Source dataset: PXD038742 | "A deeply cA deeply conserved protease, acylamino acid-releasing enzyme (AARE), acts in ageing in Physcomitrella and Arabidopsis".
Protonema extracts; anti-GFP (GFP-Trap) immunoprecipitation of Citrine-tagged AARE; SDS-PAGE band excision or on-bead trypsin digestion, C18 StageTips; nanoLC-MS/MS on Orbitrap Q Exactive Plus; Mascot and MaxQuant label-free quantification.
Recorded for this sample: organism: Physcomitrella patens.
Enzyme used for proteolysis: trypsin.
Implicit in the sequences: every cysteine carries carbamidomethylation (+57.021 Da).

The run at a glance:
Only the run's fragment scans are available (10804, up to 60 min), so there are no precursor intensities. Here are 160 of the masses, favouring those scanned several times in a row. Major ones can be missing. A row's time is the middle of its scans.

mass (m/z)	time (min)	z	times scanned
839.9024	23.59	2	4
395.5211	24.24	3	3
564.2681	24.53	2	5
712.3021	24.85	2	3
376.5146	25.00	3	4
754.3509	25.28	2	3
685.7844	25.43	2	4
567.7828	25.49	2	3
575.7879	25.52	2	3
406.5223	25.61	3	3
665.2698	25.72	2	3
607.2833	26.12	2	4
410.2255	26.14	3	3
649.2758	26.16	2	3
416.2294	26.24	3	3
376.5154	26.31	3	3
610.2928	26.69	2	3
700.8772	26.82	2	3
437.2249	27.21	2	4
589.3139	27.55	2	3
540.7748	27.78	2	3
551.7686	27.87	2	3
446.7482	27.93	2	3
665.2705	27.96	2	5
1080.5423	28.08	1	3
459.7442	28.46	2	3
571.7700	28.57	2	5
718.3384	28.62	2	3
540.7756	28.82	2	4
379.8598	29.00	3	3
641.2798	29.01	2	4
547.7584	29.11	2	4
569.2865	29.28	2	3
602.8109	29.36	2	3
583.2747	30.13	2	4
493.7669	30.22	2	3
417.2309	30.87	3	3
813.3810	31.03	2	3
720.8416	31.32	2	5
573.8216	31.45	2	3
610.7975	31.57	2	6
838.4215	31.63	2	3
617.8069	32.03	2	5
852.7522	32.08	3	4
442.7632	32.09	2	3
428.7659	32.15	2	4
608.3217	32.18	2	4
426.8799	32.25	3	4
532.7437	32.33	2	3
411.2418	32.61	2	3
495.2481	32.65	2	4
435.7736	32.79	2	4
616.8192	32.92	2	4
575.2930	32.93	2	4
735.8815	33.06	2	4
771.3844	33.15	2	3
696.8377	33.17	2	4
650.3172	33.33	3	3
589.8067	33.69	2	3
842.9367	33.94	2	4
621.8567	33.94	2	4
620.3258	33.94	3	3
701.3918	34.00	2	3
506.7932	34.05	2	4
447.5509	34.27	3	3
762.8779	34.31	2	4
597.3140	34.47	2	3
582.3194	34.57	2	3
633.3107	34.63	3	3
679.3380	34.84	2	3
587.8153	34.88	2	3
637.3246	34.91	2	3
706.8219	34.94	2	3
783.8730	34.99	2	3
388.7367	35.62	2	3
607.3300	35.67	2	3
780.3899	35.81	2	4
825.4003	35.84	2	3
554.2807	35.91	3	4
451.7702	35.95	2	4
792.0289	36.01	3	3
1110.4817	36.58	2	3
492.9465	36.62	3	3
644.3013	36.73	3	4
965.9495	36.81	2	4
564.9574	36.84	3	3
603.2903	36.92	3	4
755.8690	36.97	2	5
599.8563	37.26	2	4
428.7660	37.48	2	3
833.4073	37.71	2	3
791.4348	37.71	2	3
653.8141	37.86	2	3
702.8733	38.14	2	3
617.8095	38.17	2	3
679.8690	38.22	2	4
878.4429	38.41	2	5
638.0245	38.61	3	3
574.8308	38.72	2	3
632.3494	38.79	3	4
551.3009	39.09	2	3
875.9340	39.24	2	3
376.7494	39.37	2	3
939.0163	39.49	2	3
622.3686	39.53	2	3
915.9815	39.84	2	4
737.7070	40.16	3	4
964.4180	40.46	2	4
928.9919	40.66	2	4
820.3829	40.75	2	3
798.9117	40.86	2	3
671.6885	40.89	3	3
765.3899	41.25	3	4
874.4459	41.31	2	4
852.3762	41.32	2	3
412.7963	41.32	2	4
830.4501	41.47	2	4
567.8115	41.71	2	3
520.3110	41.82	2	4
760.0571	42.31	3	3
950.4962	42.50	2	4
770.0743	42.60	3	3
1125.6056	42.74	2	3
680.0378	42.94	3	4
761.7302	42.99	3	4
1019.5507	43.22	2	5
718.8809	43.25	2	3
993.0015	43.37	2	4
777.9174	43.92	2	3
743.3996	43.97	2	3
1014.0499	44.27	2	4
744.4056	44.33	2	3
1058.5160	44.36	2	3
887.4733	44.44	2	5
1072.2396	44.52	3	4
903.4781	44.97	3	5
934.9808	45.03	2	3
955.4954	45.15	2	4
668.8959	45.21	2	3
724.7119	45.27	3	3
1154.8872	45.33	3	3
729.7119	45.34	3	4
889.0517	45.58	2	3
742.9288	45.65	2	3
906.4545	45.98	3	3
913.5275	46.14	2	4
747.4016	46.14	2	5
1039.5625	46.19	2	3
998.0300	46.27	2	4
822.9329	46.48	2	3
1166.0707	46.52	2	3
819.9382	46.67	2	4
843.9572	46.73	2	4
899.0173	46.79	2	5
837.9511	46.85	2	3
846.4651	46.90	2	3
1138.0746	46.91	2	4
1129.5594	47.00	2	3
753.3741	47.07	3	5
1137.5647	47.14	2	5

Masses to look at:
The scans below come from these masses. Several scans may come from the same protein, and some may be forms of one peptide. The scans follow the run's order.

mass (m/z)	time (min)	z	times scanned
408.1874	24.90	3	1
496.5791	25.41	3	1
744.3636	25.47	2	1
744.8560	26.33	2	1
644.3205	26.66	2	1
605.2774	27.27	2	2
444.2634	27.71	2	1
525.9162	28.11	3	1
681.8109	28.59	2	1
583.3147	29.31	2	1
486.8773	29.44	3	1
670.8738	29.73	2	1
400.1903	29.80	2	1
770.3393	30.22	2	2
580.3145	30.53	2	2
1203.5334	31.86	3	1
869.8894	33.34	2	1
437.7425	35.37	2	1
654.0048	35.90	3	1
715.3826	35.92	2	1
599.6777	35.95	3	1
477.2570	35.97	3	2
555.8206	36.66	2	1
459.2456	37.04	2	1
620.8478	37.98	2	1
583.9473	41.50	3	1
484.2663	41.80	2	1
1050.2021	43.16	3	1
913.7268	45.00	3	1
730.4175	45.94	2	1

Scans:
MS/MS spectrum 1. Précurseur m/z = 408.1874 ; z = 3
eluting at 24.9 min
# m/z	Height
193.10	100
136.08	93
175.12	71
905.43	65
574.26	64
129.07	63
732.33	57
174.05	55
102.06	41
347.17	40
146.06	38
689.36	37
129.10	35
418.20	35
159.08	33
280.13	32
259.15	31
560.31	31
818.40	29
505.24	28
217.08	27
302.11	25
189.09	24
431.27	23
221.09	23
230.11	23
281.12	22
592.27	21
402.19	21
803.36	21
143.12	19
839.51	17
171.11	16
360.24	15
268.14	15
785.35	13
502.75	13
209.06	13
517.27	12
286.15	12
Fragment ions: 175.12 (y1 +R) | 280.13 (y6^3) | 286.15 (y2-NH3) | 402.19 (prec-H2O^3) | 102.06 (Imm-E) | 136.08 (Imm-Y)
Possible identities:
* QQQQDEYQR: very weak
Protein: non-specific serine/threonine protein kinase (PHYPA_026481, A0A2K1ISV8, Physcomitrium patens), if the peptide is right
Likely also present: GYVSEEEAGKR, charge 3, m/z 408.87; its peaks: 221.09 (b2) | 360.24 (y3) | 431.27 (y4) | 560.31 (y5) | 689.36 (y6) | 818.40 (y7) | 905.43 (y8)

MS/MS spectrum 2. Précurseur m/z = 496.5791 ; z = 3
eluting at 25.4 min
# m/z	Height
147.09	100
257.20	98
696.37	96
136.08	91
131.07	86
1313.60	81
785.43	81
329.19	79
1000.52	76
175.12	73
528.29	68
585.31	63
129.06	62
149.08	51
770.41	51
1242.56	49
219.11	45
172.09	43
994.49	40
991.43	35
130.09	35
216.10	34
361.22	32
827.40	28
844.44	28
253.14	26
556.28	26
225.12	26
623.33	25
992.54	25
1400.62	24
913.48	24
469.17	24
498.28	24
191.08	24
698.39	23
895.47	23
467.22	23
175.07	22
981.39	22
Fragment ions: 175.12 (y1 +R) | 361.22 (y3 +SV) | 498.28 (y4 +H) | 585.31 (y5 +S) | 698.39 (y6 +L) | 785.43 (y7 +S) | 913.48 (y8 +Q) | 1000.52 (y9 +S) | 1313.60 (b13) | 895.47 (y8-H2O) | 556.28 (y10-NH3^2)
Possible identities:
* NGTSQSQSLSHSVR: very strong
Protein: Gamma-tubulin complex component (LOC112276873, A0A7I4CK88, Physcomitrium patens)

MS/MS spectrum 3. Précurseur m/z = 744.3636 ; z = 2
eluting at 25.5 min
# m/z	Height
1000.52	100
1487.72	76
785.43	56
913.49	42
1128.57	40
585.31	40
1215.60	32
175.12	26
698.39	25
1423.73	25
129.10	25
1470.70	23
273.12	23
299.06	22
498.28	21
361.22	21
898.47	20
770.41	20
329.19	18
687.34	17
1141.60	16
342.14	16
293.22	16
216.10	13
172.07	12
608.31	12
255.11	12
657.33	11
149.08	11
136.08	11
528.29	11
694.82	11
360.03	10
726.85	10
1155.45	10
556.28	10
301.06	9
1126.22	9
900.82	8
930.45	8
Same neutral mass as scan 2, in a different charge state and at about the same time. The peaks in common include scan 2's y1, y3, y4, y5, y6, y7, y8 and y9.
Fragment ions: 175.12 (y1 +R) | 361.22 (y3 +SV) | 498.28 (y4 +H) | 585.31 (y5 +S) | 698.39 (y6 +L) | 785.43 (y7 +S) | 913.49 (y8 +Q) | 1000.52 (y9 +S) | 1128.57 (y10 +Q) | 1215.60 (y11 +S) | 608.31 (y11^2) | 687.34 (y13^2 +GT) | 172.07 (b2 +NG) | 273.12 (b3 +T) | 556.28 (y10-NH3^2) | 255.11 (b3-H2O) | 342.14 (b4-H2O) | 1487.72 (prec) | 216.10 (int. SQ)
Possible identities:
* NGTSQSQSLSHSVR: very strong
Protein: Gamma-tubulin complex component (LOC112276873, A0A7I4CK88, Physcomitrium patens)

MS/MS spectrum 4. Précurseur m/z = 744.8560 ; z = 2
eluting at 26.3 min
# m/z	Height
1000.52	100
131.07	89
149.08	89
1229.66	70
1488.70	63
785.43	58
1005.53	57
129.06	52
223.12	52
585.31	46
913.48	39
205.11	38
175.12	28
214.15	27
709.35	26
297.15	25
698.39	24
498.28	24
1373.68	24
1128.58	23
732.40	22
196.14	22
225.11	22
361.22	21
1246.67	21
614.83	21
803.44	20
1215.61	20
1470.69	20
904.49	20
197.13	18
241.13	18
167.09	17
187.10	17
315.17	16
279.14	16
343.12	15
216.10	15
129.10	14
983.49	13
Against scan 2, this peptide measures about 0.98 Da heavier. The peaks in common include scan 2's y1, y3, y4, y5, y6, y7, y8 and y9.
Fragment ions: 175.12 (y1 +R) | 361.22 (y3 +SV) | 498.28 (y4 +H) | 585.31 (y5 +S) | 698.39 (y6 +L) | 785.43 (y7 +S) | 913.48 (y8 +Q) | 1000.52 (y9 +S) | 1128.58 (y10 +Q) | 1215.61 (y11 +S) | 1373.68 (y13 +GT) | 983.49 (y9-NH3) | 343.12 (b4-H2O) | 1488.70 (prec)
Possible identities:
* N(+0.98)GTSQSQSLSHSVR: very strong
Protein: Gamma-tubulin complex component (LOC112276873, A0A7I4CK88, Physcomitrium patens)

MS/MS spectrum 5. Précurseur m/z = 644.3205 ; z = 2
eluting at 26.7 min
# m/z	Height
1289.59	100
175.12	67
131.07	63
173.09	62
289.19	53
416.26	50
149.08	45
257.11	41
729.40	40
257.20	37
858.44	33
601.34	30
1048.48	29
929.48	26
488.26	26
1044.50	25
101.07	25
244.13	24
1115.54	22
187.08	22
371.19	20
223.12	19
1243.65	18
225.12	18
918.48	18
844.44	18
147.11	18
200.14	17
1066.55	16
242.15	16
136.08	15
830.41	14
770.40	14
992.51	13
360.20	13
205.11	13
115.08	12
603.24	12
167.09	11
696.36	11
Fragment ions: 175.12 (y1 +R) | 360.20 (y3 +NA) | 488.26 (y4 +Q) | 601.34 (y5 +I) | 729.40 (y6 +Q) | 858.44 (y7 +E) | 929.48 (y8 +A) | 1044.50 (y9 +D) | 1115.54 (y10 +A) | 173.09 (b2 +TA) | 244.13 (b3 +A) | 371.19 (int. EQI)
Possible identities:
* TAADAEQIQNAR: very strong
Protein: Clu domain-containing protein (LOC112276727, A0A7I4CPT5, Physcomitrium patens)

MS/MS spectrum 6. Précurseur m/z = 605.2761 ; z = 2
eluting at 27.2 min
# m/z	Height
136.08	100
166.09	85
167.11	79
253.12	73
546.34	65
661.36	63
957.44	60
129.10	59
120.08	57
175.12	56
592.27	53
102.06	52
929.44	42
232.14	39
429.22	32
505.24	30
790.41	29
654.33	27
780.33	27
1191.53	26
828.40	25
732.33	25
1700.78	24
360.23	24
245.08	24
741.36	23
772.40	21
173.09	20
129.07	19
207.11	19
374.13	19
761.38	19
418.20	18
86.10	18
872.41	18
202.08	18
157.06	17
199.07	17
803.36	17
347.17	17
Fragment ions: 166.09 (y1 +F) | 253.12 (y2 +S) | 202.08 (b2 +SN) | 429.22 (b4 +AR) | 654.33 (b7 +PGA) | 741.36 (b8 +S) | 828.40 (b9 +S) | 957.44 (b10 +E) | 929.44 (a10) | 102.06 (Imm-E) | 120.08 (Imm-F)
Possible identities:
* SNARPGASSESF: very strong
Protein: Uncharacterized protein (LOC112290493, A9TG04, Physcomitrium patens)

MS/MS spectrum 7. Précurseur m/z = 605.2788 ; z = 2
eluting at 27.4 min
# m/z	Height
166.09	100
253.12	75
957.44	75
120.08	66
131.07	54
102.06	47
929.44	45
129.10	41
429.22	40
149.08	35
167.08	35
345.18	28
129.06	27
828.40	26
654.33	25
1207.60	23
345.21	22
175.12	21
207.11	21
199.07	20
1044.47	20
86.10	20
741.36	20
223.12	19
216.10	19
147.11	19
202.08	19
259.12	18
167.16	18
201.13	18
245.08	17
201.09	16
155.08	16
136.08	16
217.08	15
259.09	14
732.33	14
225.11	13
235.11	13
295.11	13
The same precursor as scan 6 and at about the same time. The peaks in common include that scan's b2, b4, b7, b8, b9, b10, y1 and y2.
Fragment ions: 166.09 (y1 +F) | 253.12 (y2 +S) | 202.08 (b2 +SN) | 429.22 (b4 +AR) | 654.33 (b7 +PGA) | 741.36 (b8 +S) | 828.40 (b9 +S) | 957.44 (b10 +E) | 1044.47 (b11 +S) | 235.11 (y2-H2O) | 929.44 (a10) | 155.08 (int. PG) | 199.07 (int. SE-H2O) | 216.10 (int. GAS) | 217.08 (int. SE) | 102.06 (Imm-E) | 120.08 (Imm-F)
Possible identities:
* SNARPGASSESF: very strong
Protein: Uncharacterized protein (LOC112290493, A9TG04, Physcomitrium patens)

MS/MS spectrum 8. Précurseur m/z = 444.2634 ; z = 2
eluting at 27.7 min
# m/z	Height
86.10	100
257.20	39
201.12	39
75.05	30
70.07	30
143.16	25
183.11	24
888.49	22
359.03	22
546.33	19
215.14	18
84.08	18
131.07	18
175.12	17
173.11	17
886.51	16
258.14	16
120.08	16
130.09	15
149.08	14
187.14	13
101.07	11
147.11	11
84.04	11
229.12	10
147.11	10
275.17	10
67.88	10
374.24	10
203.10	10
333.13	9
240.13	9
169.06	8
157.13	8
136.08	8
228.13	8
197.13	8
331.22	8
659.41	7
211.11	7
Fragment ions: 147.11 (y1 +K) | 275.17 (y2 +Q) | 374.24 (y3 +V) | 546.33 (y5 +TA) | 659.41 (y6 +I) | 229.12 (b2 +EV) | 130.09 (y1-NH3) | 258.14 (y2-NH3) | 211.11 (b2-H2O) | 201.12 (a2) | 84.04 (Imm-E-H2O) | 84.08 (Imm-K-NH3) | 86.10 (Imm-L/I)
Possible identities:
* EVITAVQK: strong
Protein: Small ribosomal subunit protein uS5c (LOC112290440, A0A2K1L6W8, Physcomitrium patens)

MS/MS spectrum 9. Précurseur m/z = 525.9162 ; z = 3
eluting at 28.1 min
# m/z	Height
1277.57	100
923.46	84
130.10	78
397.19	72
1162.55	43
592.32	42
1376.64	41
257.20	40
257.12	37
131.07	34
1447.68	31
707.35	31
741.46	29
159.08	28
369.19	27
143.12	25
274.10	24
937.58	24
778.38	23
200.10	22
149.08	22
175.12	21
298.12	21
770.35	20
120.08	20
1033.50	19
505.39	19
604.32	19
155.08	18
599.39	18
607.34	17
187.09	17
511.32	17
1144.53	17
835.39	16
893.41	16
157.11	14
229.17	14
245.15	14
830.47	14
Fragment ions: 175.12 (y1 +R) | 245.15 (y4^2 +TRG) | 604.32 (y5 +D) | 1033.50 (y9) | 1162.55 (y10 +E) | 1277.57 (y11 +D) | 1376.64 (y12 +V) | 1447.68 (y13 +A) | 200.10 (b3 +GAA) | 1144.53 (y10-H2O)
Possible identities:
* GAAVDENLSDDTRGR: very strong
Protein: Small ribosomal subunit protein uS5c (LOC112290440, A0A2K1L6W8, Physcomitrium patens)

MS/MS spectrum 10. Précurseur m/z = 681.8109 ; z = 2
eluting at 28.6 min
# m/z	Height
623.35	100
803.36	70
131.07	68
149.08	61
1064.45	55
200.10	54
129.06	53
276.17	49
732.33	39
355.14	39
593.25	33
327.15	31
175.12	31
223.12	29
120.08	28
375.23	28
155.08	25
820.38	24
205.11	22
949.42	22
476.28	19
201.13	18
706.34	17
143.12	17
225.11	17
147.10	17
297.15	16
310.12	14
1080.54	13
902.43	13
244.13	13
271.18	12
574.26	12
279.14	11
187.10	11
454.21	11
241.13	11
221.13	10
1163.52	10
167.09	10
Relative to scan 9, this peptide measures about 213.12 Da lighter. The peaks in common include that scan's b3 and y1. Shifted by that mass: that scan's y9 to 820.38 (y7 here), y10 to 949.42 (y8 here), y11 to 1064.45 (y9 here), y12 to 1163.52 (y10 here).
Fragment ions: 175.12 (y1 +R) | 276.17 (y2 +T) | 593.25 (y5 +SDD) | 706.34 (y6 +L) | 820.38 (y7 +N) | 949.42 (y8 +E) | 1064.45 (y9 +D) | 1163.52 (y10 +V) | 200.10 (b3 +GAA)
Possible identities:
* GAAVDENLSDDTR: very strong
Protein: Small ribosomal subunit protein uS5c (LOC112290440, A0A2K1L6W8, Physcomitrium patens)

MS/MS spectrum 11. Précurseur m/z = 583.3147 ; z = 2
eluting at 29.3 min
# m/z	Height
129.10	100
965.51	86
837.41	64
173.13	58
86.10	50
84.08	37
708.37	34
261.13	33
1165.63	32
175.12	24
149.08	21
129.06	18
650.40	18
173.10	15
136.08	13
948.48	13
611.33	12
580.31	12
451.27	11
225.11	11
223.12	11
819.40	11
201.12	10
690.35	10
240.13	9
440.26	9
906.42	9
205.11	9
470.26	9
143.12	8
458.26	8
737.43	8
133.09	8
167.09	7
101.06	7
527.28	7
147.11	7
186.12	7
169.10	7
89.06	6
Fragment ions: 175.12 (y1 +R) | 451.27 (y3 +YL) | 580.31 (y4 +E) | 708.37 (y5 +Q) | 837.41 (y6 +E) | 965.51 (y7 +K) | 201.12 (b2 +SL) | 458.26 (b4 +KE) | 819.40 (y6-H2O) | 948.48 (y7-NH3) | 173.13 (a2) | 1165.63 (prec) | 84.08 (Imm-K-NH3) | 86.10 (Imm-L/I) | 136.08 (Imm-Y)
Possible identities:
* SLKEQEYLR: very strong
Protein: Uncharacterized protein (LOC112290493, A9TG04, Physcomitrium patens)

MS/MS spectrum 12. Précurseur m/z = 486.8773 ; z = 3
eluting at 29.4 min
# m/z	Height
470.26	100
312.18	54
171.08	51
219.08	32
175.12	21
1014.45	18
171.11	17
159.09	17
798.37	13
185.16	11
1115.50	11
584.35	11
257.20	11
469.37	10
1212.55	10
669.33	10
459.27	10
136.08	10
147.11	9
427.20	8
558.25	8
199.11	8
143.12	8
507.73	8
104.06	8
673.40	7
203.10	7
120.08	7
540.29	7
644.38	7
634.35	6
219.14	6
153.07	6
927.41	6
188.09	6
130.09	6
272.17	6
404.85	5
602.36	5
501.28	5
Fragment ions: 175.12 (y1 +R) | 312.18 (y2 +H) | 427.20 (y3 +D) | 540.29 (y4 +L) | 669.33 (y5 +E) | 798.37 (y6 +E) | 927.41 (y7 +E) | 1014.45 (y8 +S) | 507.73 (y8^2) | 1115.50 (y9 +T) | 558.25 (y9^2) | 1212.55 (y10 +P) | 404.85 (y10^3) | 219.08 (a2)
Possible identities:
* DMPTSEEELDHR: very strong
Protein: Uncharacterized protein (LOC112290493, A9TG04, Physcomitrium patens)

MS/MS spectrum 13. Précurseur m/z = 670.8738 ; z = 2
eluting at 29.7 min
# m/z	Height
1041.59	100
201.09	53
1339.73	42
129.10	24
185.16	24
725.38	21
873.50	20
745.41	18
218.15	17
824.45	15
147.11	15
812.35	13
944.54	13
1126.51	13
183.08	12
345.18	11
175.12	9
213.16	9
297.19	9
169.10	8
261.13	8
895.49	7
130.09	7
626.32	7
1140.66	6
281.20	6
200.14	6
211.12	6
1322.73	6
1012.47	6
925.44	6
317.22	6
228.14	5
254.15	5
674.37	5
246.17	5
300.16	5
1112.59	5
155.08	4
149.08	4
Fragment ions: 147.11 (y1 +K) | 218.15 (y2 +A) | 317.22 (y3 +V) | 674.37 (y6 +EEV) | 745.41 (y7 +A) | 873.50 (y8 +K) | 944.54 (y9 +A) | 1041.59 (y10 +P) | 1140.66 (y11 +V) | 201.09 (b2 +EA) | 300.16 (b3 +V) | 129.10 (y1-H2O) | 130.09 (y1-NH3) | 200.14 (y2-H2O) | 183.08 (b2-H2O) | 169.10 (int. PA) | 297.19 (int. PAK) | 626.32 (int. PAKAEE)
Possible identities:
* EAVPAKAEEVVAK: very strong
Protein: Uncharacterized protein (LOC112290493, A9TG04, Physcomitrium patens)

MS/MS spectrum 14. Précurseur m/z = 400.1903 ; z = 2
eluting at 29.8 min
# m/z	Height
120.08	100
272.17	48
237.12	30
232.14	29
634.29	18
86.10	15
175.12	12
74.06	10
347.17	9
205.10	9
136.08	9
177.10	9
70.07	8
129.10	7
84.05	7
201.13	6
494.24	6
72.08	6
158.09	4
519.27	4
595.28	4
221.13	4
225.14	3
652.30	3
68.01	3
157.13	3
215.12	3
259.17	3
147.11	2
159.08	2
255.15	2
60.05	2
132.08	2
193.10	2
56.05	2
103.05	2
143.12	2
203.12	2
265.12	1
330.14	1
Fragment ions: 175.12 (y1 +R) | 232.14 (y2 +G) | 347.17 (y3 +D) | 494.24 (y4 +F) | 595.28 (y5 +T) | 652.30 (y6 +G) | 205.10 (b2 +FG) | 158.09 (y1-NH3) | 330.14 (y3-NH3) | 634.29 (y6-H2O) | 177.10 (a2) | 159.08 (int. GT) | 74.06 (Imm-T) | 120.08 (Imm-F)
Possible identities:
* FGTFDGR: very strong
Protein: Uncharacterized protein (LOC112290493, A9TG04, Physcomitrium patens)

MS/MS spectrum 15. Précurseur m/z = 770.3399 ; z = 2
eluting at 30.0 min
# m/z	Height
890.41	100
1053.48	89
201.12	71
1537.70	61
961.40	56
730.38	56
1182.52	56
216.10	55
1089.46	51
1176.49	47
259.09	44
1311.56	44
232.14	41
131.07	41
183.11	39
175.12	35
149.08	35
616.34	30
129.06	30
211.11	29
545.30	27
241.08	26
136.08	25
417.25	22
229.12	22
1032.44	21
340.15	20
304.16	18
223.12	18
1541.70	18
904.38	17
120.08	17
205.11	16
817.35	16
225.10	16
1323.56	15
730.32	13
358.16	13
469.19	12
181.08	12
Fragment ions: 175.12 (y1 +R) | 304.16 (y2 +E) | 417.25 (y3 +L) | 545.30 (y4 +Q) | 616.34 (y5 +A) | 730.38 (y6 +N) | 890.41 (y7 +C) | 1053.48 (y8 +Y) | 1182.52 (y9 +E) | 1311.56 (y10 +E) | 229.12 (b2 +EV) | 358.16 (b3 +E) | 211.11 (b2-H2O) | 340.15 (b3-H2O) | 469.19 (b4-H2O) | 201.12 (a2) | 241.08 (int. EE-H2O) | 259.09 (int. EE) | 136.08 (Imm-Y)
Possible identities:
* EVEEYCNAQLER: very strong
Protein: Uncharacterized protein (LOC112290493, A9TG04, Physcomitrium patens)
Likely also present: TNFSGAGSSGYYDGR, charge 2, m/z 769.83; its peaks: 216.10 (b2) | 232.14 (y2) | 730.32 (y6) | 817.35 (y7) | 904.38 (y8) | 961.40 (y9) | 1032.44 (y10) | 1089.46 (y11) | 1176.49 (y12) | 1323.56 (y13)

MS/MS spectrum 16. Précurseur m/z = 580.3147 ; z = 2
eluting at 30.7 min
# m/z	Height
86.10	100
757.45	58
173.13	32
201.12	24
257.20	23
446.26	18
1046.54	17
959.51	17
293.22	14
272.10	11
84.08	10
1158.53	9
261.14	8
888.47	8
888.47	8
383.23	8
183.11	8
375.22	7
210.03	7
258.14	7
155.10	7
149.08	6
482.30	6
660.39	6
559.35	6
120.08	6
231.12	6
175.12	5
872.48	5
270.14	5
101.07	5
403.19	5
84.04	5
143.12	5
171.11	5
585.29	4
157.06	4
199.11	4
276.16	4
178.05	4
Fragment ions: 276.16 (y2 +EK) | 375.22 (y3 +V) | 446.26 (y4 +A) | 559.35 (y5 +I) | 660.39 (y6 +T) | 757.45 (y7 +P) | 872.48 (y8 +D) | 959.51 (y9 +S) | 1046.54 (y10 +S) | 201.12 (b2 +IS) | 403.19 (b4 +SD) | 183.11 (b2-H2O) | 270.14 (b3-H2O) | 173.13 (a2) | 143.12 (int. AV-CO) | 171.11 (int. AV) | 199.11 (int. PT) | 383.23 (int. PTIA) | 482.30 (int. PTIAV) | 84.04 (Imm-E-H2O) | 84.08 (Imm-K-NH3) | 86.10 (Imm-L/I)
Possible identities:
* ISSDPTIAVEK: very strong
Protein: Uncharacterized protein (LOC112290493, A9TG04, Physcomitrium patens)

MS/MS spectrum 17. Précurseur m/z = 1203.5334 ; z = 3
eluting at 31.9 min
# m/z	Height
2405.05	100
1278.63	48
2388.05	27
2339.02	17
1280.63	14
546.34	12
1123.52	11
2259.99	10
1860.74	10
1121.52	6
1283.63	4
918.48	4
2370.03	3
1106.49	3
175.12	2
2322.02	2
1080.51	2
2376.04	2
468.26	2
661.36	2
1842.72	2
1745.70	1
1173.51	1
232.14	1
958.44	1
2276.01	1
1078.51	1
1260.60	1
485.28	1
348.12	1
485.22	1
Fragment ions: no assignments
Possible identities: no peptide assigned

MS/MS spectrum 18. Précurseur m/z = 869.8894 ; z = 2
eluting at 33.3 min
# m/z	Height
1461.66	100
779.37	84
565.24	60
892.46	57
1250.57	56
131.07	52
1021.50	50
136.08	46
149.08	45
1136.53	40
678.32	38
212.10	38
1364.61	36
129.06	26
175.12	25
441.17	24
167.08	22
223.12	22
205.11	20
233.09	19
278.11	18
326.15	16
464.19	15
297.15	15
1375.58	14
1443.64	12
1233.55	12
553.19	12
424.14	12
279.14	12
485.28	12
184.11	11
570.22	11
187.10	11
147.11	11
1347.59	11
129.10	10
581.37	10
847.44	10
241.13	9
Fragment ions: 175.12 (y1 +R) | 464.19 (y3 +CE) | 565.24 (y4 +T) | 678.32 (y5 +I) | 779.37 (y6 +T) | 892.46 (y7 +L) | 1021.50 (y8 +E) | 1136.53 (y9 +D) | 1250.57 (y10 +N) | 1364.61 (y11 +N) | 1461.66 (y12 +P) | 278.11 (b2 +YN) | 1233.55 (y10-NH3) | 1347.59 (y11-NH3) | 1443.64 (y12-H2O) | 184.11 (int. NP-CO) | 212.10 (int. NP) | 326.15 (int. NPN) | 441.17 (int. PNND) | 570.22 (int. PNNDE) | 136.08 (Imm-Y)
Possible identities:
* YNPNNDELTITCER: very strong
Protein: Small ribosomal subunit protein mS35 mitochondrial conserved domain-containing protein (LOC112295473, A0A2K1J0K1, Physcomitrium patens)

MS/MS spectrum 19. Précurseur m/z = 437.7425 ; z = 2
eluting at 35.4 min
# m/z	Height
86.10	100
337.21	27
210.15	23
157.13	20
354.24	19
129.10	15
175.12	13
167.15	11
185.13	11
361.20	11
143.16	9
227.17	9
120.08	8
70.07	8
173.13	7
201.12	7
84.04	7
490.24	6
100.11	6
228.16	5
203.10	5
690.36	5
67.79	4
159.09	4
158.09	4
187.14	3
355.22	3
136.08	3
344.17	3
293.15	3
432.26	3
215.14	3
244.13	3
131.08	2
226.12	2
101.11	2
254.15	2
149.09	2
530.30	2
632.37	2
Fragment ions: 175.12 (y1 +R) | 361.20 (y2 +W) | 490.24 (y3 +E) | 690.36 (y5 +SL) | 185.13 (b2 +IA) | 158.09 (y1-NH3) | 344.17 (y2-NH3) | 254.15 (b3-H2O) | 157.13 (a2) | 173.13 (int. SL-CO) | 201.12 (int. SL) | 84.04 (Imm-E-H2O) | 86.10 (Imm-L/I) | 159.09 (Imm-W)
Possible identities:
* IASLEWR: very strong
Protein: Uncharacterized protein (LOC112290493, A9TG04, Physcomitrium patens)

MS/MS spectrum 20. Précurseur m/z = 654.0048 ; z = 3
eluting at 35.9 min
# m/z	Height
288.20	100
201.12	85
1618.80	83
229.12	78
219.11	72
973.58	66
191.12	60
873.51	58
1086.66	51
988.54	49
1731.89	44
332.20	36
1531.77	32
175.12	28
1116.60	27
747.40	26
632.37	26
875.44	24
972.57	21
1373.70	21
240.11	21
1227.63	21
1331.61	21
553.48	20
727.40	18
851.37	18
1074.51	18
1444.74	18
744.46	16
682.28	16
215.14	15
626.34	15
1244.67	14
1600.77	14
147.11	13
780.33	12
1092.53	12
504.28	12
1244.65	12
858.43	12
Fragment ions: 175.12 (y1 +R) | 288.20 (y2 +L) | 504.28 (y4 +TD) | 632.37 (y5 +K) | 747.40 (y6 +D) | 988.54 (y8 +LQ) | 1116.60 (y9 +Q) | 1244.65 (y10 +Q) | 1373.70 (y11 +E) | 1444.74 (y12 +A) | 1531.77 (y13 +S) | 1618.80 (y14 +S) | 1731.89 (y15 +I) | 229.12 (b2 +VE) | 858.43 (y7-NH3) | 1227.63 (y10-NH3) | 201.12 (a2)
Possible identities:
* VEISSAEQQLQDKTDLR: very strong
Protein: Uncharacterized protein (LOC112290493, A9TG04, Physcomitrium patens)

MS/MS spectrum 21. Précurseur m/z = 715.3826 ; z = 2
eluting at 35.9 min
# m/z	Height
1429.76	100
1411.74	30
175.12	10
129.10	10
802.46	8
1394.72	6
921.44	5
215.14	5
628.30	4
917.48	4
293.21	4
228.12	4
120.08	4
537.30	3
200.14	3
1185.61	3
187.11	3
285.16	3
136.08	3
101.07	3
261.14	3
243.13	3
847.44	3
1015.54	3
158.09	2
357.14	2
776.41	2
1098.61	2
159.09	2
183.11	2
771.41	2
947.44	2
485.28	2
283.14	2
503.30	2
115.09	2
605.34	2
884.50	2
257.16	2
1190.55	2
Fragment ions: 175.12 (y1 +R) | 503.30 (y4 +TQV) | 802.46 (y6 +WL) | 917.48 (y7 +D) | 537.30 (y8^2 +R) | 628.30 (b5) | 158.09 (y1-NH3) | 257.16 (y2-NH3) | 485.28 (y4-H2O) | 1185.61 (y9-NH3) | 101.07 (a1) | 200.14 (a2) | 1429.76 (prec)
Possible identities:
* QVERDWLTQVR: very strong
Protein: Uncharacterized protein (LOC112290493, A9TG04, Physcomitrium patens)

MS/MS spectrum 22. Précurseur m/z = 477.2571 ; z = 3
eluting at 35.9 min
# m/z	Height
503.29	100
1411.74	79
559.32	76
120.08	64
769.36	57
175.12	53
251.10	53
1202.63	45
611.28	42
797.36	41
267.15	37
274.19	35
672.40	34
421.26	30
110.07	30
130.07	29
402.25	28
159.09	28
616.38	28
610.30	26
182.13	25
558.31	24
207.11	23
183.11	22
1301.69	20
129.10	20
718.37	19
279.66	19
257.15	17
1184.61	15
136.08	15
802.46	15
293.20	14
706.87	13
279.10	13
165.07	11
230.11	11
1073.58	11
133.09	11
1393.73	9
The same neutral mass as scan 21, in a different charge state and at about the same time. The peaks in common include that scan's y1, y4 and y6.
Fragment ions: 175.12 (y1 +R) | 274.19 (y2 +V) | 402.25 (y3 +Q) | 503.29 (y4 +T) | 616.38 (y5 +L) | 802.46 (y6 +W) | 1073.58 (y8 +RD) | 1202.63 (y9 +E) | 1301.69 (y10 +V) | 1184.61 (y9-H2O) | 610.30 (b5-H2O) | 611.28 (b5-NH3) | 797.36 (b6-NH3) | 159.09 (Imm-W)
Possible identities:
* QVERDWLTQVR: very strong
Protein: Uncharacterized protein (LOC112290493, A9TG04, Physcomitrium patens)

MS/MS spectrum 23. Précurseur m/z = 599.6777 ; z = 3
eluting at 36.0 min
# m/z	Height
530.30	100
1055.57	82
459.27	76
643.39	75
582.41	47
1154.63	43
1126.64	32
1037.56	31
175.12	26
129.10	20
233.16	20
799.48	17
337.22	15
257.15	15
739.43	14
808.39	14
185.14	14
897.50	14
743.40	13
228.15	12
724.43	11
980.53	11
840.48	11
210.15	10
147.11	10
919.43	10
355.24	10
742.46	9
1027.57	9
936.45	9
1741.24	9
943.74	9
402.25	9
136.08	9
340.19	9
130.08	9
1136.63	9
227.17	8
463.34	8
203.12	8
Fragment ions: 175.12 (y1 +R) | 402.25 (y4 +GAV) | 459.27 (y5 +G) | 530.30 (y6 +A) | 643.39 (y7 +I) | 742.46 (y8 +V) | 799.48 (y9 +G) | 739.43 (b7) | 840.48 (b8 +T) | 897.50 (b9 +G) | 1055.57 (b11 +TG) | 1154.63 (b12 +V) | 980.53 (b10-H2O) | 1037.56 (b11-H2O) | 1136.63 (b12-H2O) | 203.12 (a2) | 1027.57 (a11) | 1126.64 (a12)
Possible identities:
* VMLRPAATGTGVIAGGAVR: very strong
Protein: Small ribosomal subunit protein uS5c (LOC112290440, A0A2K1L6W8, Physcomitrium patens)

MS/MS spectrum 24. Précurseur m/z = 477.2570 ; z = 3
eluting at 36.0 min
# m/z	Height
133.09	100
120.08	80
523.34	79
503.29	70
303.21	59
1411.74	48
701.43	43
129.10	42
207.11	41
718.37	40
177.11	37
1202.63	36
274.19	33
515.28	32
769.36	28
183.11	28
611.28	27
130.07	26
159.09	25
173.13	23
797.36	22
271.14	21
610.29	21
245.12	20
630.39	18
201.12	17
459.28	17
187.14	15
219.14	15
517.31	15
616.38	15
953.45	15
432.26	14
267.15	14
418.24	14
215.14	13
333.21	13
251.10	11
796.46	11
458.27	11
The same precursor as scan 22 and at about the same time. The peaks in common include scan 22's y2, y4, y5 and y9.
Fragment ions: 274.19 (y2 +VR) | 503.29 (y4 +TQ) | 616.38 (y5 +L) | 1202.63 (y9) | 610.29 (b5-H2O) | 611.28 (b5-NH3) | 797.36 (b6-NH3) | 159.09 (Imm-W)
Possible identities:
* QVERDWLTQVR: strong
Protein: Uncharacterized protein (LOC112290493, A9TG04, Physcomitrium patens)

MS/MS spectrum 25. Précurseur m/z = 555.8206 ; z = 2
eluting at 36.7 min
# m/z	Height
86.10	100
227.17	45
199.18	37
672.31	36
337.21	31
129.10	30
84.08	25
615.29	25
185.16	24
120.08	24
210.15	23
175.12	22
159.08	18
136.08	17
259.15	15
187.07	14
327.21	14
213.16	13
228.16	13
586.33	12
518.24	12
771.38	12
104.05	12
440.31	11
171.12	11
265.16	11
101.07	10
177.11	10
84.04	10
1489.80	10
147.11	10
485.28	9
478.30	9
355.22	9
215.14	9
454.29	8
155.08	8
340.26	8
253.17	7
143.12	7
Fragment ions: 147.11 (y1 +K) | 518.24 (y5) | 615.29 (y6 +P) | 672.31 (y7 +G) | 771.38 (y8 +V) | 227.17 (b2 +LI) | 340.26 (b3 +L) | 129.10 (y1-H2O) | 199.18 (a2) | 84.08 (Imm-K-NH3) | 86.10 (Imm-L/I)
Possible identities:
* LILVGPPGCGK: weak
* IILVGPPGCGK: weak
Protein: adenylate kinase (LOC112288193, A9SB18, Physcomitrium patens)

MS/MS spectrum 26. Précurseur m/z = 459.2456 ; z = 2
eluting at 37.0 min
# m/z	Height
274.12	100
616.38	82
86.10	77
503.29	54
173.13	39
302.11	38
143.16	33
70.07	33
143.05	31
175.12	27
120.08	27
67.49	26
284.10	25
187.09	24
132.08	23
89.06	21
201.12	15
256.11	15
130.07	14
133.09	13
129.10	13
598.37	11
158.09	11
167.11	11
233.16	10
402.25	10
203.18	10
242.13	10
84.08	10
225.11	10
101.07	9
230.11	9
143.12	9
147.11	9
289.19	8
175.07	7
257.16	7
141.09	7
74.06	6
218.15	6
Compared with scan 22, this peptide measures about 512.27 Da lighter. Shared peaks include scan 22's y1, y3, y4 and y5.
Fragment ions: 175.12 (y1 +R) | 402.25 (y3 +QV) | 503.29 (y4 +T) | 616.38 (y5 +L) | 302.11 (b2 +DW) | 257.16 (y2-NH3) | 598.37 (y5-H2O) | 284.10 (b2-H2O) | 274.12 (a2) | 230.11 (int. TQ) | 74.06 (Imm-T) | 86.10 (Imm-L/I) | 101.07 (Imm-Q)
Possible identities:
* DWLTQVR: very strong
Protein: Uncharacterized protein (LOC112290493, A9TG04, Physcomitrium patens)

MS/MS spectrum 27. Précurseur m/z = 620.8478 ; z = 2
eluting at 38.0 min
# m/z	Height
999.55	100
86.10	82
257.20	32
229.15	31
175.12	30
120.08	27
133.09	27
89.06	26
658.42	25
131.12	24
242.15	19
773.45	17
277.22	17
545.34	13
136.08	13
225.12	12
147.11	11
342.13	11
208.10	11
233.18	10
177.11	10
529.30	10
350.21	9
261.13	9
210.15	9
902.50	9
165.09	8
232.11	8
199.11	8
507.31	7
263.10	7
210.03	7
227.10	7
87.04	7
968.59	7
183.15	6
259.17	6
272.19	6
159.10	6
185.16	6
Fragment ions: 175.12 (y1 +R) | 545.34 (y5) | 658.42 (y6 +L) | 773.45 (y7 +D) | 902.50 (y8 +E) | 999.55 (y9 +P) | 242.15 (b2 +LQ) | 225.12 (b2-NH3) | 199.11 (int. PE-CO) | 227.10 (int. PE) | 342.13 (int. PED) | 86.10 (Imm-L/I)
Possible identities:
* LQPEDLGITVR: very strong
Protein: RNA-binding protein AU-1/Ribonuclease E/G domain-containing protein (LOC112281423, A0A2K1KNH8, Physcomitrium patens)

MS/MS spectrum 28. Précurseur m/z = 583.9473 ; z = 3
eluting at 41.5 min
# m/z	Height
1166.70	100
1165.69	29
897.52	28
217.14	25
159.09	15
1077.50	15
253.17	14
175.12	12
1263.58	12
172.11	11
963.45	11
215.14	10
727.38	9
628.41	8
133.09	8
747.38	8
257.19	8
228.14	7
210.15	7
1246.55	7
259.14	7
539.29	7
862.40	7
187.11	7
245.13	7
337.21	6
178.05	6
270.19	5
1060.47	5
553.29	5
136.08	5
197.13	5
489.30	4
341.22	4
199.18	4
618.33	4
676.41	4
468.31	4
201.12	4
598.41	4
Fragment ions: 489.30 (y3 +WRK) | 618.33 (y4 +E) | 747.38 (y5 +E) | 862.40 (y6 +D) | 963.45 (y7 +T) | 1077.50 (y8 +N) | 1263.58 (y9 +W) | 245.13 (b2 +ML) | 1060.47 (y8-NH3) | 1246.55 (y9-NH3) | 217.14 (a2) | 159.09 (Imm-W)
Possible identities:
* MLELWNTDEEWRK: very strong
Protein: Uncharacterized protein (LOC112290493, A9TG04, Physcomitrium patens)

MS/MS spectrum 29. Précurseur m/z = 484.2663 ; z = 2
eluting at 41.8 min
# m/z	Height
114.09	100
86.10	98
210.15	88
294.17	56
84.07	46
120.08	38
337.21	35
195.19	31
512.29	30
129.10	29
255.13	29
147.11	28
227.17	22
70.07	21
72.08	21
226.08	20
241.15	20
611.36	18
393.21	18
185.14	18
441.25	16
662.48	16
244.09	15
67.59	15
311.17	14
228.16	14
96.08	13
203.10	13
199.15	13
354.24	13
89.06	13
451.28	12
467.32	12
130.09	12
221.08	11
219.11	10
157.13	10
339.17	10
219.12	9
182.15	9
Fragment ions: 147.11 (y1 +K) | 441.25 (y3 +FF) | 512.29 (y4 +A) | 611.36 (y5 +V) | 244.09 (b2 +EN) | 130.09 (y1-NH3) | 226.08 (b2-H2O) | 339.17 (b3-H2O) | 72.08 (Imm-V) | 86.10 (Imm-L/I) | 120.08 (Imm-F)
Possible identities:
* ENIVAFFK: strong
Protein: DNA-directed RNA polymerase III subunit RPC9 (LOC112273926, A9SXE5, Physcomitrium patens)

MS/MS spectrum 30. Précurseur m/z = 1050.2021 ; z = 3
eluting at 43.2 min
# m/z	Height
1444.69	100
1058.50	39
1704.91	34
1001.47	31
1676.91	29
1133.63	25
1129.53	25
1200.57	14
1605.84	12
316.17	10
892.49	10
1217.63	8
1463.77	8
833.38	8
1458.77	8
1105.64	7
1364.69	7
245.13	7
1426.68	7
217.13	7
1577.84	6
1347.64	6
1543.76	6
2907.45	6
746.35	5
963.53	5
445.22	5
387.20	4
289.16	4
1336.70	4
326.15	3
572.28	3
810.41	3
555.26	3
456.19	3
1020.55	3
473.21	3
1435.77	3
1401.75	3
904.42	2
Fragment ions: 289.16 (y3 +GGR) | 746.35 (y7) | 833.38 (y8 +S) | 904.42 (y9 +A) | 1001.47 (y10 +P) | 1058.50 (y11 +G) | 1129.53 (y12 +A) | 1200.57 (y13 +A) | 1347.64 (y14 +F) | 1444.69 (y15 +P) | 1543.76 (y16 +V) | 2907.45 (y29) | 810.41 (b8) | 1020.55 (b10 +PI) | 1133.63 (b11 +L) | 1401.75 (b14 +PGN) | 1458.77 (b15 +G) | 1605.84 (b16 +F) | 1704.91 (b17 +V) | 1426.68 (y15-H2O) | 1364.69 (b28-H2O^2) | 1105.64 (a11) | 1577.84 (a16) | 1676.91 (a17) | 217.13 (int. PF-CO) | 245.13 (int. PF) | 316.17 (int. PFA) | 326.15 (int. PGNG) | 387.20 (int. PFAA) | 473.21 (int. PGNGF) | 572.28 (int. PGNGFV)
Possible identities:
* GLAPDEARPILPGNGFVPFAAGPASSQQNGGR: very strong
Protein: Uncharacterized protein (LOC112290493, A9TG04, Physcomitrium patens)

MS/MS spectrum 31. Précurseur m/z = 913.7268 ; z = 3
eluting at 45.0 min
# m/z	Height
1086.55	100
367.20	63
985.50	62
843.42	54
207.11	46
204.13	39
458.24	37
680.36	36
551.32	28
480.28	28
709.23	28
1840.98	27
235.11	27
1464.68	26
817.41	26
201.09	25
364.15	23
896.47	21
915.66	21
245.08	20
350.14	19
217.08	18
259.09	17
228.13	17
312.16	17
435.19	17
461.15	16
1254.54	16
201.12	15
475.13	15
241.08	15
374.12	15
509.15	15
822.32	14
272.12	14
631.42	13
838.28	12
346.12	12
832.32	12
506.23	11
Fragment ions: 204.13 (y2 +GK) | 367.20 (y3 +Y) | 480.28 (y4 +L) | 551.32 (y5 +A) | 680.36 (y6 +E) | 843.42 (y7 +Y) | 985.50 (y9 +AA) | 1086.55 (y10 +T) | 235.11 (b2 +AY) | 350.14 (b3 +D) | 709.23 (b6 +DDE) | 822.32 (b7 +I) | 207.11 (a2) | 201.09 (int. EA) | 217.08 (int. ES) | 241.08 (int. EE-H2O) | 245.08 (int. DE) | 259.09 (int. EE) | 346.12 (int. EES) | 364.15 (int. AYE) | 374.12 (int. EED) | 435.19 (int. AAYE) | 461.15 (int. SEED) | 475.13 (int. DDDE) | 509.15 (int. YDDD)
Possible identities:
* AYDDDEIEESEEDITAAYEALYGK: very strong
Protein: Small ribosomal subunit protein uS5c (LOC112290440, A0A2K1L6W8, Physcomitrium patens)

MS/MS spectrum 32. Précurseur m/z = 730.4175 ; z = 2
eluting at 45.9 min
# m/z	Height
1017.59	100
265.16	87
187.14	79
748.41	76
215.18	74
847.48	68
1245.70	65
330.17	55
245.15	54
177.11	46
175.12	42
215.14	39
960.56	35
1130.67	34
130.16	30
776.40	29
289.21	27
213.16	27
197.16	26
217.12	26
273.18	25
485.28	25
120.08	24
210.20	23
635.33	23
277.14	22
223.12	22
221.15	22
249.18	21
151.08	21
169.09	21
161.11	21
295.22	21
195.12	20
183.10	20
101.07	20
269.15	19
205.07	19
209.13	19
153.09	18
Fragment ions: 175.12 (y1 +R) | 635.33 (y5) | 748.41 (y6 +L) | 847.48 (y7 +V) | 960.56 (y8 +L) | 1017.59 (y9 +G) | 1130.67 (y10 +L) | 1245.70 (y11 +D) | 215.14 (b2 +TL) | 330.17 (b3 +D) | 187.14 (a2) | 120.08 (Imm-F)
Possible identities:
* TLDLGLVLQNFAR: very strong
Protein: PX domain-containing protein (LOC112281723, A9ST27, Physcomitrium patens)

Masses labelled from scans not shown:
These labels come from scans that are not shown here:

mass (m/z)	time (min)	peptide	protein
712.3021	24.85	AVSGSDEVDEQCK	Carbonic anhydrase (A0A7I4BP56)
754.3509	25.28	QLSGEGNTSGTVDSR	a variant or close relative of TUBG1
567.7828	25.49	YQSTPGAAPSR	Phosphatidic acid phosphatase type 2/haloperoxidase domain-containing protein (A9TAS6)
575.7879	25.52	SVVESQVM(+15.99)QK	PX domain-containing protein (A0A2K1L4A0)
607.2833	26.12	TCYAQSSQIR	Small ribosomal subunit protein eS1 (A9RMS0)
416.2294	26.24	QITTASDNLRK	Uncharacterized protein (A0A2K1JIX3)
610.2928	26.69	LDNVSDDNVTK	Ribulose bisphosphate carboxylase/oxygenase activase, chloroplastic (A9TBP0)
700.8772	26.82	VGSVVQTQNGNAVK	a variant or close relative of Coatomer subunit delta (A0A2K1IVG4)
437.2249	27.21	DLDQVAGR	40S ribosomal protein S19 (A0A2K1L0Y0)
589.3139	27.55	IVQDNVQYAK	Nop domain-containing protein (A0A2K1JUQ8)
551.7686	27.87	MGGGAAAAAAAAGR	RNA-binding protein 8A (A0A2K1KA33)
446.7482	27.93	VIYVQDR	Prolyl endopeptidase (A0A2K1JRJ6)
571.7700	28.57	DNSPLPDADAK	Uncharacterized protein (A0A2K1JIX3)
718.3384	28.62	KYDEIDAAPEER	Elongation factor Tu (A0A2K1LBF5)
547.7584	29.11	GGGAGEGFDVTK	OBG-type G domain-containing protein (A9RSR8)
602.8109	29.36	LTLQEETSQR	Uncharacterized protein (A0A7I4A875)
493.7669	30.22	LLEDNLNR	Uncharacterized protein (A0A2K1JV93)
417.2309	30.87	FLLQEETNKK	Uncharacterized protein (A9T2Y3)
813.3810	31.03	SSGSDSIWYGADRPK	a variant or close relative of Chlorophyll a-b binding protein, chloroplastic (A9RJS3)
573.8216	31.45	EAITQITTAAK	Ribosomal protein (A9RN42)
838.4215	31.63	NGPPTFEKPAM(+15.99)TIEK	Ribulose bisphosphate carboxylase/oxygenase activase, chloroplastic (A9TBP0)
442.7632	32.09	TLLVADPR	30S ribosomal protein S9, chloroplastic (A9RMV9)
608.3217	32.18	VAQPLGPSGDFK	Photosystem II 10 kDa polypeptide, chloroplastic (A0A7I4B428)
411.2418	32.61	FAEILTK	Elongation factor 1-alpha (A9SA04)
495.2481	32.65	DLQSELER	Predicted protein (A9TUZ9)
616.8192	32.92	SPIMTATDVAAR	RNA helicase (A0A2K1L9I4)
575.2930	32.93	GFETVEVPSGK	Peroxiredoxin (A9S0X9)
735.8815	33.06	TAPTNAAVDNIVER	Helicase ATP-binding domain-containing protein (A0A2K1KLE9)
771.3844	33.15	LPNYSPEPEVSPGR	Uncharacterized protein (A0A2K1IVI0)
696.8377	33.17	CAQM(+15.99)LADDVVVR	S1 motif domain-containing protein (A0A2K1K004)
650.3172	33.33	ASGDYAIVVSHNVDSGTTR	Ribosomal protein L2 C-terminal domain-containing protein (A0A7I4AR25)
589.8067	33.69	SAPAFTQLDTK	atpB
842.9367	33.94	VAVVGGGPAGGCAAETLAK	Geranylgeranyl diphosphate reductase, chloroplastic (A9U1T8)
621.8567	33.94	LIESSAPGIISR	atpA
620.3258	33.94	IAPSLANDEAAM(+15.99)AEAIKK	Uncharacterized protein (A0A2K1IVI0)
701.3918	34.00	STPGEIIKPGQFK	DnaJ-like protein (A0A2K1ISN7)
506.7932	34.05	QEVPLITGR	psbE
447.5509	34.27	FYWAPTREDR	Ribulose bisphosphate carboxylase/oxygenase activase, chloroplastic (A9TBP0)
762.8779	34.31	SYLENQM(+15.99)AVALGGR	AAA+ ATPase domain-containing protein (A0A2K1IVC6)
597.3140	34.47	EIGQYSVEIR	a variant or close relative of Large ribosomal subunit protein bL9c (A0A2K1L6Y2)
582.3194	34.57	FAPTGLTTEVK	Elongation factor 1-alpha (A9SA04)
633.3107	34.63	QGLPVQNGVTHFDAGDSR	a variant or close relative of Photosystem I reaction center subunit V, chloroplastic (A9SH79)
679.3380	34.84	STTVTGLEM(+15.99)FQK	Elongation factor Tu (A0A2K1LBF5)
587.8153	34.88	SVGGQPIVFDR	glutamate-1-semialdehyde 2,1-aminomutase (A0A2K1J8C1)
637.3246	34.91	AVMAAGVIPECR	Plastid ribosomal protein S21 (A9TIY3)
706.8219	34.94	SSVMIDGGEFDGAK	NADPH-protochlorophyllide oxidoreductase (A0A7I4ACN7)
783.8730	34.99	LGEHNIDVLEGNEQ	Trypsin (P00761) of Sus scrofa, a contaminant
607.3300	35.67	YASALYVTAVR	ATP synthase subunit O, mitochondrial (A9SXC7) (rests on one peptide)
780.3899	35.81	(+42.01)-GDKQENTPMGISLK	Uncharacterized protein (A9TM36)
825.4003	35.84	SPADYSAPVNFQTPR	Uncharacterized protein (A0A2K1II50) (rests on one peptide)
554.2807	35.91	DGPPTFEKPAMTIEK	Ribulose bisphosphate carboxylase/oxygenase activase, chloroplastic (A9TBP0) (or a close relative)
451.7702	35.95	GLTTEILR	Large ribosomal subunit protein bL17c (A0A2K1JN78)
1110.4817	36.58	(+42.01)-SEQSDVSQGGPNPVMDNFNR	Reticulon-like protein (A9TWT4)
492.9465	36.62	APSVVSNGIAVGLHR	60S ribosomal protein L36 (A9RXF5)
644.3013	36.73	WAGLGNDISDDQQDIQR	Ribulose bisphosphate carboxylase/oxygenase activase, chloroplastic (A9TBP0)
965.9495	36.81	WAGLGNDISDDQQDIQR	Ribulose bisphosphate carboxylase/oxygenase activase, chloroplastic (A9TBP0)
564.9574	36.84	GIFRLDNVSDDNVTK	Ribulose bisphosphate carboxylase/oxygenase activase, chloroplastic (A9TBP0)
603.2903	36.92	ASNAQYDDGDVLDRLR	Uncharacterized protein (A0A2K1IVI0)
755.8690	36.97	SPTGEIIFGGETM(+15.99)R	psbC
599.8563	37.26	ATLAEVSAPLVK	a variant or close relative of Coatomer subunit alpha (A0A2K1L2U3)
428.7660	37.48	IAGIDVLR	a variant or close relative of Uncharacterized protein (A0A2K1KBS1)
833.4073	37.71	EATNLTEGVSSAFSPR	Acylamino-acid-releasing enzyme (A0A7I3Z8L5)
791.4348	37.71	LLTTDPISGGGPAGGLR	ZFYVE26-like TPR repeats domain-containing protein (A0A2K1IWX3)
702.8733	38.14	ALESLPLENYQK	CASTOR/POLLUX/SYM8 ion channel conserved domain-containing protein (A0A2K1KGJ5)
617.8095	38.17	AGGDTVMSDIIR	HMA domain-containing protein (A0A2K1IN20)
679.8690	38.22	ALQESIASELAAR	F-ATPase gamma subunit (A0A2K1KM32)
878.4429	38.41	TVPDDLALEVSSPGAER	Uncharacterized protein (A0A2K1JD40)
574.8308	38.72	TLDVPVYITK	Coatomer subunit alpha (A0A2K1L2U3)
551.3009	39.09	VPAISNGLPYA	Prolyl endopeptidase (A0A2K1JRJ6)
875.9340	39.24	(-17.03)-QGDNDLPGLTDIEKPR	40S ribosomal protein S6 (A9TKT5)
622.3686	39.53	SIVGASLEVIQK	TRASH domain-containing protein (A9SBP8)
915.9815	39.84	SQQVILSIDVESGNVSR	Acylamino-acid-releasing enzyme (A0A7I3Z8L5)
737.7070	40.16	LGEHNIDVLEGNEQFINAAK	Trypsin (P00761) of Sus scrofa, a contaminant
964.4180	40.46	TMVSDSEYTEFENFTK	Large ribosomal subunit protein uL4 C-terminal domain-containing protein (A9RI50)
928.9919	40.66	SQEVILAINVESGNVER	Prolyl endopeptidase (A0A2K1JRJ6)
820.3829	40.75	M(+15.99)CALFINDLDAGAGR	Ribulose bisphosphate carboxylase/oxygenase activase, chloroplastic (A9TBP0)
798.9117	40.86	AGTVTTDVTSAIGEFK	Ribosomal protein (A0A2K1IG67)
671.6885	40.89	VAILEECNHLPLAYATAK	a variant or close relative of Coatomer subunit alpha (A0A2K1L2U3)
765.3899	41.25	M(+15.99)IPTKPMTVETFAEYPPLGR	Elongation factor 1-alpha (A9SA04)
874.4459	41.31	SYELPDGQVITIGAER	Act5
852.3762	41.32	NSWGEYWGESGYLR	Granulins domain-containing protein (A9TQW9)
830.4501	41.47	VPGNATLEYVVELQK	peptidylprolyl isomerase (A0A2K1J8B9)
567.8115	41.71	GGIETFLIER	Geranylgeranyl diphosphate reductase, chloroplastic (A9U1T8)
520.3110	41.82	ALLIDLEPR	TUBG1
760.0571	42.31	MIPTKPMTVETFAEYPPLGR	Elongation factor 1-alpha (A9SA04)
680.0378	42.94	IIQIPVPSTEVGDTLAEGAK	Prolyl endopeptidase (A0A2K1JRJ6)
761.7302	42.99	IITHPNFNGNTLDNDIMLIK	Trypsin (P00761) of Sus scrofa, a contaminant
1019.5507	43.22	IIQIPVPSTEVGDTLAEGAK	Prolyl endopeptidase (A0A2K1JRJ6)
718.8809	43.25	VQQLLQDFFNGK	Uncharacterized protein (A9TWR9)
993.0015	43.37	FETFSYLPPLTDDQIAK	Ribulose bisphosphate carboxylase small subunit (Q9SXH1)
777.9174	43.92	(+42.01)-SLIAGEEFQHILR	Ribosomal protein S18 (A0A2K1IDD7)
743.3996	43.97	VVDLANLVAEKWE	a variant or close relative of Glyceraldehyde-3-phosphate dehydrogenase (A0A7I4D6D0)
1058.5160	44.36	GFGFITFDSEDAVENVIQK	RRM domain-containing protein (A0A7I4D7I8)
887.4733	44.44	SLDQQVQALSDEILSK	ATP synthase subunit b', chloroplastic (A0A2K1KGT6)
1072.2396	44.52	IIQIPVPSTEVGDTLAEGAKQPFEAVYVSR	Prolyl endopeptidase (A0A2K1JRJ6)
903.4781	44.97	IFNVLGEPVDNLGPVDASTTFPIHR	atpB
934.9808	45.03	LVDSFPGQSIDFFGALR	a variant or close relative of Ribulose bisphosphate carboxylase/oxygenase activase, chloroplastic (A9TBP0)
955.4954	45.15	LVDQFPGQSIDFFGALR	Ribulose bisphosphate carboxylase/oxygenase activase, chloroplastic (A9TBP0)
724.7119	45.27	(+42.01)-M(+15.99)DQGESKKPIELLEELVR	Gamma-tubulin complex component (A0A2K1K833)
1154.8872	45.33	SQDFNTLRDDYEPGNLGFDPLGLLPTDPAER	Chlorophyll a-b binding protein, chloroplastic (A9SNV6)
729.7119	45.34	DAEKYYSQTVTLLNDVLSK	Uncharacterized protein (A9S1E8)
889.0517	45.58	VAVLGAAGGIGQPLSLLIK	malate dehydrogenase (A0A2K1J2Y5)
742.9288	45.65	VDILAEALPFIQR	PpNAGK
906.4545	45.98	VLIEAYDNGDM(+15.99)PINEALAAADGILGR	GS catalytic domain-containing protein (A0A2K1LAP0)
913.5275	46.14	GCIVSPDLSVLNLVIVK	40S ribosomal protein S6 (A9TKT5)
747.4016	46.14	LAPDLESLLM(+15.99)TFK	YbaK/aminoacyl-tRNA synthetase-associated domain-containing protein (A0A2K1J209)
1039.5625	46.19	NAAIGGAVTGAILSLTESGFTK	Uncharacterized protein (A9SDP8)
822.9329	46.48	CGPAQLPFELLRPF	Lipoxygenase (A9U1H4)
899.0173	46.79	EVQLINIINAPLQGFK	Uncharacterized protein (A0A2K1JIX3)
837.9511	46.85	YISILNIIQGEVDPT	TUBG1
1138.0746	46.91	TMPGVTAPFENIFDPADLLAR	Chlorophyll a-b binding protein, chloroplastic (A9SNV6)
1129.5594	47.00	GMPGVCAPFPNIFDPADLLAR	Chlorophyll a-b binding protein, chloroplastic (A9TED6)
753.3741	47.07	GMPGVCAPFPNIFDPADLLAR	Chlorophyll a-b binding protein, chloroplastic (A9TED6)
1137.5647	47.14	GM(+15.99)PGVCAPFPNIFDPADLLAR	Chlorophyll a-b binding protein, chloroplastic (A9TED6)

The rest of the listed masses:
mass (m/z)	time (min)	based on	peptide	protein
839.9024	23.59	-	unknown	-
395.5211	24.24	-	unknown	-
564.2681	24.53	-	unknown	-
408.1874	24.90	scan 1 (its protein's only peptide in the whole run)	QQQQDEYQR (only a guess)	non-specific serine/threonine protein kinase (A0A2K1ISV8), if the peptide is right (rests on one peptide)
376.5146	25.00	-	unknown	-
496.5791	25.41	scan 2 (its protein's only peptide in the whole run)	NGTSQSQSLSHSVR	Gamma-tubulin complex component (A0A7I4CK88) (rests on one peptide)
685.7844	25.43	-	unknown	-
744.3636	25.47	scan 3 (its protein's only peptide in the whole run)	NGTSQSQSLSHSVR	Gamma-tubulin complex component (A0A7I4CK88) (rests on one peptide)
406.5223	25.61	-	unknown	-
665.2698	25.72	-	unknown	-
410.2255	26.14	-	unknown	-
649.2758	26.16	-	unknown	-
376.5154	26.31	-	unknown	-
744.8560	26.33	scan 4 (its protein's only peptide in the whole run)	N(+0.98)GTSQSQSLSHSVR	Gamma-tubulin complex component (A0A7I4CK88) (rests on one peptide)
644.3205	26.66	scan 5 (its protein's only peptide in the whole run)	TAADAEQIQNAR	Clu domain-containing protein (A0A7I4CPT5) (rests on one peptide)
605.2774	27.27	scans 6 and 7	SNARPGASSESF	Uncharacterized protein (A9TG04)
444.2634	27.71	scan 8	EVITAVQK	Small ribosomal subunit protein uS5c (A0A2K1L6W8)
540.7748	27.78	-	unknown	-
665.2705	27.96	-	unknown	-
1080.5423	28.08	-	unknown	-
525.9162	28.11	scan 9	GAAVDENLSDDTRGR	Small ribosomal subunit protein uS5c (A0A2K1L6W8)
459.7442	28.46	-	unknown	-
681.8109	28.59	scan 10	GAAVDENLSDDTR	Small ribosomal subunit protein uS5c (A0A2K1L6W8)
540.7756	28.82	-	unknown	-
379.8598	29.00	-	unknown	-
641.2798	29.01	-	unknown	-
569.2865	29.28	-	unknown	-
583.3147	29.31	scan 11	SLKEQEYLR	Uncharacterized protein (A9TG04)
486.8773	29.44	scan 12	DMPTSEEELDHR	Uncharacterized protein (A9TG04)
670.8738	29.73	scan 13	EAVPAKAEEVVAK	Uncharacterized protein (A9TG04)
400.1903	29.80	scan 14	FGTFDGR	Uncharacterized protein (A9TG04)
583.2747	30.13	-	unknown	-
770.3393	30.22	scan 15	EVEEYCNAQLER	Uncharacterized protein (A9TG04)
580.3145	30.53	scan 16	ISSDPTIAVEK	Uncharacterized protein (A9TG04)
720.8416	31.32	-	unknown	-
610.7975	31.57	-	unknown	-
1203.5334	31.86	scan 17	unknown	-
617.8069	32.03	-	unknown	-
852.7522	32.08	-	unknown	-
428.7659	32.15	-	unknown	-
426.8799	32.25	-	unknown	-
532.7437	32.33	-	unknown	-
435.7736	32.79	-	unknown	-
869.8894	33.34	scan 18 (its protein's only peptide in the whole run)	YNPNNDELTITCER	Small ribosomal subunit protein mS35 mitochondrial conserved domain-containing protein (A0A2K1J0K1) (rests on one peptide)
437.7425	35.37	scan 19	IASLEWR	Uncharacterized protein (A9TG04)
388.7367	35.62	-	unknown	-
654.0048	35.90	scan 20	VEISSAEQQLQDKTDLR	Uncharacterized protein (A9TG04)
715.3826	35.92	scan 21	QVERDWLTQVR	Uncharacterized protein (A9TG04)
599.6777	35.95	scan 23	VMLRPAATGTGVIAGGAVR	Small ribosomal subunit protein uS5c (A0A2K1L6W8)
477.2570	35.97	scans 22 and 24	QVERDWLTQVR	Uncharacterized protein (A9TG04)
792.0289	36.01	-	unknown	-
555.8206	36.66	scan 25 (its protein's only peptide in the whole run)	LILVGPPGCGK (I or L uncertain)	adenylate kinase (A9SB18) (rests on one peptide)
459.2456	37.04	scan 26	DWLTQVR	Uncharacterized protein (A9TG04)
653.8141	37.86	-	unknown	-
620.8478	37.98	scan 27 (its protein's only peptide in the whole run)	LQPEDLGITVR	RNA-binding protein AU-1/Ribonuclease E/G domain-containing protein (A0A2K1KNH8) (rests on one peptide)
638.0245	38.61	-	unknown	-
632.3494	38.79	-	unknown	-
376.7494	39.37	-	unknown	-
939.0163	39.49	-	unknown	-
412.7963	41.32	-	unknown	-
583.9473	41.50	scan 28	MLELWNTDEEWRK	Uncharacterized protein (A9TG04)
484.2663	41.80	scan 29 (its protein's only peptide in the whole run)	ENIVAFFK	DNA-directed RNA polymerase III subunit RPC9 (A9SXE5) (rests on one peptide)
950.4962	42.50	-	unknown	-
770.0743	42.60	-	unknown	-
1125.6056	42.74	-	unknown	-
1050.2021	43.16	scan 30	GLAPDEARPILPGNGFVPFAAGPASSQQNGGR	Uncharacterized protein (A9TG04)
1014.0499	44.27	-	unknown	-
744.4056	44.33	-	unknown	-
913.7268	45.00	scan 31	AYDDDEIEESEEDITAAYEALYGK	Small ribosomal subunit protein uS5c (A0A2K1L6W8)
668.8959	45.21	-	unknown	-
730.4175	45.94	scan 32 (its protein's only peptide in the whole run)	TLDLGLVLQNFAR	PX domain-containing protein (A9ST27) (rests on one peptide)
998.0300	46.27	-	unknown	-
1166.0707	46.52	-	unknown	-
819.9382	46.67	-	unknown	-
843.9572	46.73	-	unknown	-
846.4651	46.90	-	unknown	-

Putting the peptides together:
- Scans 6, 7, 11, 12, 13, 14, 15, 16, 19, 20, 21, 22, 24, 26, 28 and 30: 13 peptides of Uncharacterized protein (LOC112290493, A9TG04, Physcomitrium patens). These scans cover residues 136-152, 178-188, 217-235, 345-353, 379-403, 417-455, 462-474, 480-490 and 698-709 of its 709 residues.
- Scans 8, 9, 10, 23 and 31: 5 peptides of Small ribosomal subunit protein uS5c (LOC112290440, A0A2K1L6W8, Physcomitrium patens). These scans cover residues 77-100, 108-122, 180-187 and 220-238 of its 292 residues.